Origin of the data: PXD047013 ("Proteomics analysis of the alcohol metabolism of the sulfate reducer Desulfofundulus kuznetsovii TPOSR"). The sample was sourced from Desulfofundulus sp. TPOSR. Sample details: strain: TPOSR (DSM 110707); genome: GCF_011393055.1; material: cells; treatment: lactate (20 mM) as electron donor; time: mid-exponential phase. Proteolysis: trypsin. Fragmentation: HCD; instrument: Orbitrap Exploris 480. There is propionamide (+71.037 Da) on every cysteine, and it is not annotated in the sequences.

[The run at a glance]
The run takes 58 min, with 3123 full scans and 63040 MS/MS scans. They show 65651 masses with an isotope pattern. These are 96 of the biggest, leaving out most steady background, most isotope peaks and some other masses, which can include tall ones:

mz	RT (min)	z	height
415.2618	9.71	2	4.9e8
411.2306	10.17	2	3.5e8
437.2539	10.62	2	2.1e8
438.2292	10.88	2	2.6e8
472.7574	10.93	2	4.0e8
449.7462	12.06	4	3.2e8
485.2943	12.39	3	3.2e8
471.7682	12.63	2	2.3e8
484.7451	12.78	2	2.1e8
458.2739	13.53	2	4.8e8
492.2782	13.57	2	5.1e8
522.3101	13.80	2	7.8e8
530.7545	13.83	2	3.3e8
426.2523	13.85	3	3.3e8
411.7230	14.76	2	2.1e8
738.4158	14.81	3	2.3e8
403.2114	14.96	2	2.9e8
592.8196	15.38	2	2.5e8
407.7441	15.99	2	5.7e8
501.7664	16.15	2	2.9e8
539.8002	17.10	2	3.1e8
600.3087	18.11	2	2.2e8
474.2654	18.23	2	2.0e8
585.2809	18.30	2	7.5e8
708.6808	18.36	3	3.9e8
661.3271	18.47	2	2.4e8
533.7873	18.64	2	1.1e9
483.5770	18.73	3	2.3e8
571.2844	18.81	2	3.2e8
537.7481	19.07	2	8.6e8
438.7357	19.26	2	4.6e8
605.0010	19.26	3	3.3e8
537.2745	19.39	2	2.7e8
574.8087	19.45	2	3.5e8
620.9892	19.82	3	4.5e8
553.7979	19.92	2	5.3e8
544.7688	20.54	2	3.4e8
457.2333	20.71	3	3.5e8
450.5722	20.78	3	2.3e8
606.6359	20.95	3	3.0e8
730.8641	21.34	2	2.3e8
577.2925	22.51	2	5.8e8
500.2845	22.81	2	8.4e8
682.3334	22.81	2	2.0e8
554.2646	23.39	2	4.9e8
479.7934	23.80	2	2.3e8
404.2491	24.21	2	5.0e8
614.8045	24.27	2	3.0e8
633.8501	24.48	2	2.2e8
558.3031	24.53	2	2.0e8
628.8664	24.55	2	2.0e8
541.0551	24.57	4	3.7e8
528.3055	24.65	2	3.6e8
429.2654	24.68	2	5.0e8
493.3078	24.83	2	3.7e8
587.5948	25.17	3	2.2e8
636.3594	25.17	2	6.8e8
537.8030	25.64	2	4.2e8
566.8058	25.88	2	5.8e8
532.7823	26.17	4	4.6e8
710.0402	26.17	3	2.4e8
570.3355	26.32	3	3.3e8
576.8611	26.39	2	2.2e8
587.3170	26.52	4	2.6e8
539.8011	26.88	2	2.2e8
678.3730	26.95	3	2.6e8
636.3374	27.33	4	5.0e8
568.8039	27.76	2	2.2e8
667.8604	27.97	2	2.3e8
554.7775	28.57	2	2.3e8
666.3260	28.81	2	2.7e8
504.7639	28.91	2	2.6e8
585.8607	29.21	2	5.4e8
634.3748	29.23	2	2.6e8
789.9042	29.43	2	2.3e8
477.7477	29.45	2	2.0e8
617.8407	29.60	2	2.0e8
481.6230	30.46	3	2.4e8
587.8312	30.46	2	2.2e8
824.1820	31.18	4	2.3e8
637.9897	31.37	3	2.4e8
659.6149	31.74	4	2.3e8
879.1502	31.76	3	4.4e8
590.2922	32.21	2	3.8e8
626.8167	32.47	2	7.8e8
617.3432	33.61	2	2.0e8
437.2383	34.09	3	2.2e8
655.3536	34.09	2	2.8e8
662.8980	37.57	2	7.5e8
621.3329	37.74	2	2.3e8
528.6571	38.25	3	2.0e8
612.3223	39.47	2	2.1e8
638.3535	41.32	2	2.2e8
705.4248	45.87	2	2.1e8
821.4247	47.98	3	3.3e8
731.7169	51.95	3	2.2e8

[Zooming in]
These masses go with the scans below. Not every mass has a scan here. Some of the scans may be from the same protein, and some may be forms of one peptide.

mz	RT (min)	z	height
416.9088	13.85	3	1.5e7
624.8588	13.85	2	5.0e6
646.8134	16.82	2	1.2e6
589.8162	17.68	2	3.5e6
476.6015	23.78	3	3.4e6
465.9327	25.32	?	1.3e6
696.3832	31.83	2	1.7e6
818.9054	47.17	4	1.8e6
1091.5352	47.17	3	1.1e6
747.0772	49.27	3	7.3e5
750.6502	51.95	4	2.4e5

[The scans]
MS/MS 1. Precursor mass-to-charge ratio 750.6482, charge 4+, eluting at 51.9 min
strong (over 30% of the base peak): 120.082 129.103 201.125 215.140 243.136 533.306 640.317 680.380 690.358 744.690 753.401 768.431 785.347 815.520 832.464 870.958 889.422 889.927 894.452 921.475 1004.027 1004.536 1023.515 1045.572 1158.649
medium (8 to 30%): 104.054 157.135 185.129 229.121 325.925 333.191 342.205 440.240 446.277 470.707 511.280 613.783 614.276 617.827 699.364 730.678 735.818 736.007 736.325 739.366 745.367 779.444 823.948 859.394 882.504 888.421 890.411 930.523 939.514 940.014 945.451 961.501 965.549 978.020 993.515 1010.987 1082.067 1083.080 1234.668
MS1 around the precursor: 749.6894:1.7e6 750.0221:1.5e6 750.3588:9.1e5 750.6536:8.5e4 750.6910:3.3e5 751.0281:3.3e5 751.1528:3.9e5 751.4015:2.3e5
Best match: KYNGQVFGVEDVQDVVEKVLIEAGHAR 0.90
Protein: Ribonucleoside-triphosphate reductase class III catalytic subunit (SAMN02745219_00654, A0A1M6CET6, Desulfofundulus thermosubterraneus)
Explained peaks:
| m/z | ion |
|---|---|
| 440.240 | y4+ |
| 511.280 | y5+ |
| 640.317 | y6+ |
| 753.401 | y7+ |
| 965.549 | y9+ |
| 768.431 | y14++ |
| 832.464 | y15++ |
| 939.514 | y17++ |
| 1004.027 | y18++ |
| 1082.067 | y20++ |
| 690.358 | b6+ |
| 894.452 | b8+ |
| 993.515 | b9+ |
| 823.948 | y15-NH3++ |
| 945.451 | b17-NH3++ |
| 120.082 | F immonium |
| 940.014 | y17++ iso1 |
| 1004.536 | y18++ iso1 |

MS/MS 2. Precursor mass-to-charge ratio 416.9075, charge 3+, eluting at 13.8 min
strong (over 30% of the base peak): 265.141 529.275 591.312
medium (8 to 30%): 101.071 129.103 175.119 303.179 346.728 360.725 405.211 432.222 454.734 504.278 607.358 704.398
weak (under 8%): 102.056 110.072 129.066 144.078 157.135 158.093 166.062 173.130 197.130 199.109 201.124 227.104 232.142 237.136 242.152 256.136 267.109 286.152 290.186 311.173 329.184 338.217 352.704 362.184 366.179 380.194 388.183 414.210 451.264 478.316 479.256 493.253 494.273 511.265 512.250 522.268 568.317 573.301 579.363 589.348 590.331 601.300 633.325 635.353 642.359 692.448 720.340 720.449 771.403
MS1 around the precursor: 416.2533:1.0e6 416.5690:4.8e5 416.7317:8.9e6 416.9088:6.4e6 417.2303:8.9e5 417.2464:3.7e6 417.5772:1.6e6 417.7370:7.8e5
Best match: LKVHEIPEAGR 0.99
Protein: DNA gyrase subunit A (gyrA, A0A1M6D0Y0, Desulfofundulus thermosubterraneus)
Explained peaks:
| m/z | ion |
|---|---|
| 175.119 | y1+ |
| 232.142 | y2+ |
| 303.179 | y3+ |
| 432.222 | y4+ |
| 529.275 | y5+ |
| 265.141 | y5++ |
| 642.359 | y6+ |
| 771.403 | y7+ |
| 454.734 | y8++ |
| 568.317 | y10++ |
| 478.316 | b4+ |
| 607.358 | b5+ |
| 720.449 | b6+ |
| 360.725 | b6++ |
| 158.093 | y1-NH3+ |
| 286.152 | y3-NH3+ |
| 414.210 | y4-H2O+ |
| 511.265 | y5-H2O+ |
| 512.250 | y5-NH3+ |
| 256.136 | y5-H2O++ |
| 589.348 | b5-H2O+ |
| 590.331 | b5-NH3+ |
| 579.363 | a5+ |
| 692.448 | a6+ |
| 101.071 | int(AG-CO) |
| 129.066 | int(AG) |
| 199.109 | int(PE-CO) |
| 227.104 | int(PE) |
| 237.136 | int(VH) |
| 267.109 | int(HE) |
| 362.184 | int(HEI-H2O) |
| 366.179 | int(VHE) |
| 380.194 | int(HEI) |
| 494.273 | int(KVHE) |
| 102.056 | E immonium |
| 110.072 | H immonium |

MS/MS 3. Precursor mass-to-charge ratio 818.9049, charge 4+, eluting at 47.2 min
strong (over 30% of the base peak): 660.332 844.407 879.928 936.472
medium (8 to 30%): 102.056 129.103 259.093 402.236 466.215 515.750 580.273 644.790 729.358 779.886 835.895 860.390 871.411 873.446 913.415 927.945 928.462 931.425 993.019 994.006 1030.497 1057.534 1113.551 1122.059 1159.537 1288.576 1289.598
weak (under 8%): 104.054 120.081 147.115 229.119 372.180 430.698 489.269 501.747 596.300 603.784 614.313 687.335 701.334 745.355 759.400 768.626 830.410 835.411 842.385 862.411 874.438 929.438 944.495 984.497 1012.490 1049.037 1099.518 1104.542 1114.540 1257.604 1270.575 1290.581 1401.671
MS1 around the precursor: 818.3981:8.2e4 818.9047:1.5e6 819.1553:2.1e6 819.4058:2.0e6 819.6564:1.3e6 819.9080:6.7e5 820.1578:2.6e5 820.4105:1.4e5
Best match: EAKGDLMDAVEEILAETNRENANVGNSPSAK 0.99
Protein: Ribonucleoside-triphosphate reductase class III catalytic subunit (SAMN02745219_00654, A0A1M6CET6, Desulfofundulus thermosubterraneus)
Explained peaks:
| m/z | ion |
|---|---|
| 147.115 | y1+ |
| 402.236 | y4+ |
| 489.269 | y5+ |
| 660.332 | y7+ |
| 759.400 | y8+ |
| 873.446 | y9+ |
| 944.495 | y10+ |
| 729.358 | y14++ |
| 779.886 | y15++ |
| 844.407 | y16++ |
| 879.928 | y17++ |
| 936.472 | y18++ |
| 993.019 | y19++ |
| 1057.534 | y20++ |
| 1122.059 | y21++ |
| 614.313 | b6+ |
| 745.355 | b7+ |
| 860.390 | b8+ |
| 430.698 | b8++ |
| 931.425 | b9+ |
| 466.215 | b9++ |
| 1030.497 | b10+ |
| 515.750 | b10++ |
| 1159.537 | b11+ |
| 580.273 | b11++ |
| 1288.576 | b12+ |
| 644.790 | b12++ |
| 1401.671 | b13+ |
| 701.334 | b13++ |
| 1257.604 | b23++ |
| 129.103 | y1-H2O+ |
| 835.411 | y16-H2O++ |
| 835.895 | y16-NH3++ |
| 871.411 | y17-NH3++ |
| 927.945 | y18-NH3++ |
| 984.497 | y19-NH3++ |
| 1049.037 | y20-NH3++ |
| 1113.551 | y21-NH3++ |
| 596.300 | b6-H2O+ |
| 842.385 | b8-H2O+ |
| 913.415 | b9-H2O+ |
| 1012.490 | b10-H2O+ |
| 1270.575 | b12-H2O+ |
| 1099.518 | b20-NH3++ |
| 102.056 | a1+ |
| 229.119 | int(DL) |
| 259.093 | int(EE) |
| 372.180 | int(EEI) |
| 104.054 | M immonium |

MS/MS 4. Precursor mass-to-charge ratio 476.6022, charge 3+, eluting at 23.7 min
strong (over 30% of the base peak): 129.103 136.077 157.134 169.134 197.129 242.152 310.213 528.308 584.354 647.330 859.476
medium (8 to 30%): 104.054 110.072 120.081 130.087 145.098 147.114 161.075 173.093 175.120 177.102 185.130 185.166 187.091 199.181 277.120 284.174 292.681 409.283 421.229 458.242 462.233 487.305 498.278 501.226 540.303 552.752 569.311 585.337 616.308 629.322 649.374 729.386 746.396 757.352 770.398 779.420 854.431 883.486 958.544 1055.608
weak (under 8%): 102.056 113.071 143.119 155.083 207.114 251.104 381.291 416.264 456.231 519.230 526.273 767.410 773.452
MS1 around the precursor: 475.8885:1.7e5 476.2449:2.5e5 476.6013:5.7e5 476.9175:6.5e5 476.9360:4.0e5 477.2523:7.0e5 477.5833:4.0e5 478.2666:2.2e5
Best match: ALGMPVLVPEHHK 0.99
Protein: CoA-substrate-specific enzyme activase, putative (SAMN02745219_03170, A0A1M6LK93, Desulfofundulus thermosubterraneus)
Explained peaks:
| m/z | ion |
|---|---|
| 147.114 | y1+ |
| 284.174 | y2+ |
| 421.229 | y3+ |
| 647.330 | y5+ |
| 746.396 | y6+ |
| 859.476 | y7+ |
| 958.544 | y8+ |
| 1055.608 | y9+ |
| 528.308 | y9++ |
| 185.130 | b2+ |
| 242.152 | b3+ |
| 569.311 | b6+ |
| 129.103 | y1-H2O+ |
| 130.087 | y1-NH3+ |
| 629.322 | y5-H2O+ |
| 729.386 | y6-NH3+ |
| 157.134 | a2+ |
| 169.134 | int(PV-CO) |
| 197.129 | int(PV) |
| 310.213 | int(PVL) |
| 409.283 | int(PVLV) |
| 501.226 | int(PEHH) |
| 102.056 | E immonium |
| 104.054 | M immonium |
| 110.072 | H immonium |

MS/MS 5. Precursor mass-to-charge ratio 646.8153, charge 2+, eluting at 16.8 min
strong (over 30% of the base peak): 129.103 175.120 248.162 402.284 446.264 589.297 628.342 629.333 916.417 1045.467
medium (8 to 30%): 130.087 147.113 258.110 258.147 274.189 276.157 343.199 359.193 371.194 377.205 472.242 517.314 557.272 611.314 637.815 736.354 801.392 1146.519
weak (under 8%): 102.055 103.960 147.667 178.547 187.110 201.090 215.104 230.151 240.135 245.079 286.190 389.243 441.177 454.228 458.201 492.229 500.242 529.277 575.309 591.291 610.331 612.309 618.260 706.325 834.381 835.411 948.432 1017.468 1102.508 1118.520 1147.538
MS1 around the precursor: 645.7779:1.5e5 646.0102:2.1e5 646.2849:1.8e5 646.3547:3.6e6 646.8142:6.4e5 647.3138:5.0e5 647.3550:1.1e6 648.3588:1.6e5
Best match: DGREVPFDETK 0.99
Protein: Ribonucleoside-triphosphate reductase class III catalytic subunit (SAMN02745219_00654, A0A1M6CET6, Desulfofundulus thermosubterraneus)
Explained peaks:
| m/z | ion |
|---|---|
| 147.113 | y1+ |
| 248.162 | y2+ |
| 377.205 | y3+ |
| 492.229 | y4+ |
| 736.354 | y6+ |
| 835.411 | y7+ |
| 589.297 | y10++ |
| 458.201 | b4+ |
| 557.272 | b5+ |
| 801.392 | b7+ |
| 916.417 | b8+ |
| 1045.467 | b9+ |
| 1146.519 | b10+ |
| 129.103 | y1-H2O+ |
| 130.087 | y1-NH3+ |
| 230.151 | y2-H2O+ |
| 359.193 | y3-H2O+ |
| 441.177 | b4-NH3+ |
| 529.277 | a5+ |
| 1017.468 | a9+ |
| 1118.520 | a10+ |
| 637.815 | parent-H2O++ |
| 102.055 | E immonium |

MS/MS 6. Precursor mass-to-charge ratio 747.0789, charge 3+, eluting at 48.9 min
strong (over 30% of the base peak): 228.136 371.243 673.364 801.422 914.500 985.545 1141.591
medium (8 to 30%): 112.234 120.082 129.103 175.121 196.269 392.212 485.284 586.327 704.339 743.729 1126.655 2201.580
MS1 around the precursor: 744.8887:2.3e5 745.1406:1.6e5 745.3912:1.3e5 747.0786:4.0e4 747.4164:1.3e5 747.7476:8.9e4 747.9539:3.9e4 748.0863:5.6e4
Best match: LNIPIEQFGELALQSTNPVR 0.99
Protein: CoA-substrate-specific enzyme activase, putative (SAMN02745219_03170, A0A1M6LK93, Desulfofundulus thermosubterraneus)
Explained peaks:
| m/z | ion |
|---|---|
| 175.121 | y1+ |
| 371.243 | y3+ |
| 485.284 | y4+ |
| 586.327 | y5+ |
| 673.364 | y6+ |
| 801.422 | y7+ |
| 914.500 | y8+ |
| 985.545 | y9+ |
| 228.136 | b2+ |
| 1141.591 | b10+ |
| 392.212 | y7-H2O++ |
| 120.082 | F immonium |

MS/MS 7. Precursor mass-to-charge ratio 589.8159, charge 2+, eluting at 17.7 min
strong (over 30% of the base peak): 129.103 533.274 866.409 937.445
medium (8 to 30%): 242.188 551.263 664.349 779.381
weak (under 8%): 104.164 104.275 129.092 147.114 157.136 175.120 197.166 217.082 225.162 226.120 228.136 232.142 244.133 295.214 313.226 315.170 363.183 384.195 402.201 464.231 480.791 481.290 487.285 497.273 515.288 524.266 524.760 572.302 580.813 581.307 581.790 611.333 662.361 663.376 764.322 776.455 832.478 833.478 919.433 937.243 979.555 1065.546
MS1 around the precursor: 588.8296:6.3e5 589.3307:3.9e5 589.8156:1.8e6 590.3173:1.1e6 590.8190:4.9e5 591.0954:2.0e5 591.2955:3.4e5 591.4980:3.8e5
Best match: LKASDISTMGR 0.99
Protein: DNA gyrase subunit A (gyrA, A0A1M6D0Y0, Desulfofundulus thermosubterraneus)
Explained peaks:
| m/z | ion |
|---|---|
| 175.120 | y1+ |
| 232.142 | y2+ |
| 363.183 | y3+ |
| 464.231 | y4+ |
| 551.263 | y5+ |
| 664.349 | y6+ |
| 779.381 | y7+ |
| 866.409 | y8+ |
| 937.445 | y9+ |
| 1065.546 | y10+ |
| 533.274 | y10++ |
| 242.188 | b2+ |
| 313.226 | b3+ |
| 515.288 | b5+ |
| 919.433 | y9-H2O+ |
| 524.266 | y10-H2O++ |
| 524.760 | y10-NH3++ |
| 225.162 | b2-NH3+ |
| 295.214 | b3-H2O+ |
| 497.273 | b5-H2O+ |
| 580.813 | parent-H2O++ |
| 581.307 | parent-NH3++ |
| 402.201 | int(KASD) |

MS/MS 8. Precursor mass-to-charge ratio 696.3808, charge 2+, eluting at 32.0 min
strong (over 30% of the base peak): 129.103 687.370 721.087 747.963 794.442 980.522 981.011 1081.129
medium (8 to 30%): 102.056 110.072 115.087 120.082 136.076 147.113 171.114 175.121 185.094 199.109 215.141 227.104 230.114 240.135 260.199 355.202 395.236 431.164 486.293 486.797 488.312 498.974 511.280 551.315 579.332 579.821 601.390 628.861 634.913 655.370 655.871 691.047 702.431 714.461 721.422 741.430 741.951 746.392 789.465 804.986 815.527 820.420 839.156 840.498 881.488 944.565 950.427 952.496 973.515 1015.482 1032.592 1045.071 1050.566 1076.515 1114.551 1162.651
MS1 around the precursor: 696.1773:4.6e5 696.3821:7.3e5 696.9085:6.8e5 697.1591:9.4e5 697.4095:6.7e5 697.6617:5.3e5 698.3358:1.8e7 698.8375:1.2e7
Best match: QTAM[Oxidation]ELTIEVLK 0.99
Protein: Ribonucleoside-triphosphate reductase class III catalytic subunit (SAMN02745219_00654, A0A1M6CET6, Desulfofundulus thermosubterraneus)
Explained peaks:
| m/z | ion |
|---|---|
| 147.113 | y1+ |
| 260.199 | y2+ |
| 488.312 | y4+ |
| 601.390 | y5+ |
| 702.431 | y6+ |
| 815.527 | y7+ |
| 944.565 | y8+ |
| 1162.651 | y10+ |
| 230.114 | b2+ |
| 129.103 | y1-H2O+ |
| 431.164 | b4-NH3+ |
| 1015.482 | b9-H2O+ |
| 1114.551 | b10-H2O+ |
| 687.370 | parent-H2O++ |
| 102.056 | E immonium |

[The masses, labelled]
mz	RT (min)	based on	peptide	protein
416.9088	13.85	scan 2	LKVHEIPEAGR	gyrA
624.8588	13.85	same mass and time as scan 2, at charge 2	LKVHEIPEAGR	gyrA
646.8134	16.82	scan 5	DGREVPFDETK	Ribonucleoside-triphosphate reductase class III catalytic subunit (A0A1M6CET6)
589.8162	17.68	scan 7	LKASDISTMGR	gyrA
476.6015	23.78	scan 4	ALGMPVLVPEHHK	CoA-substrate-specific enzyme activase, putative (A0A1M6LK93)
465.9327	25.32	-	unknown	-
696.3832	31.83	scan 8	QTAM[Oxidation]ELTIEVLK	Ribonucleoside-triphosphate reductase class III catalytic subunit (A0A1M6CET6)
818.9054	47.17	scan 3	EAKGDLMDAVEEILAETNRENANVGNSPSAK	Ribonucleoside-triphosphate reductase class III catalytic subunit (A0A1M6CET6)
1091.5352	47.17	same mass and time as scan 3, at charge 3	EAKGDLMDAVEEILAETNRENANVGNSPSAK	Ribonucleoside-triphosphate reductase class III catalytic subunit (A0A1M6CET6)
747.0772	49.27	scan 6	LNIPIEQFGELALQSTNPVR	CoA-substrate-specific enzyme activase, putative (A0A1M6LK93)
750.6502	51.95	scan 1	KYNGQVFGVEDVQDVVEKVLIEAGHAR	Ribonucleoside-triphosphate reductase class III catalytic subunit (A0A1M6CET6)

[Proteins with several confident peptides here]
- Scans 1, 3, 5 and 8: 4 peptides of Ribonucleoside-triphosphate reductase class III catalytic subunit (SAMN02745219_00654, A0A1M6CET6, Desulfofundulus thermosubterraneus). These scans cover residues 9-19, 37-48, 53-79 and 96-126 of its 672 residues.
- Scans 2 and 7: 2 peptides of DNA gyrase subunit A (gyrA, A0A1M6D0Y0, Desulfofundulus thermosubterraneus). These scans cover residues 568-578 and 773-783 of its 809 residues.
- Scans 4 and 6: 2 peptides of CoA-substrate-specific enzyme activase, putative (SAMN02745219_03170, A0A1M6LK93, Desulfofundulus thermosubterraneus). These scans cover residues 143-162 and 233-245 of its 317 residues.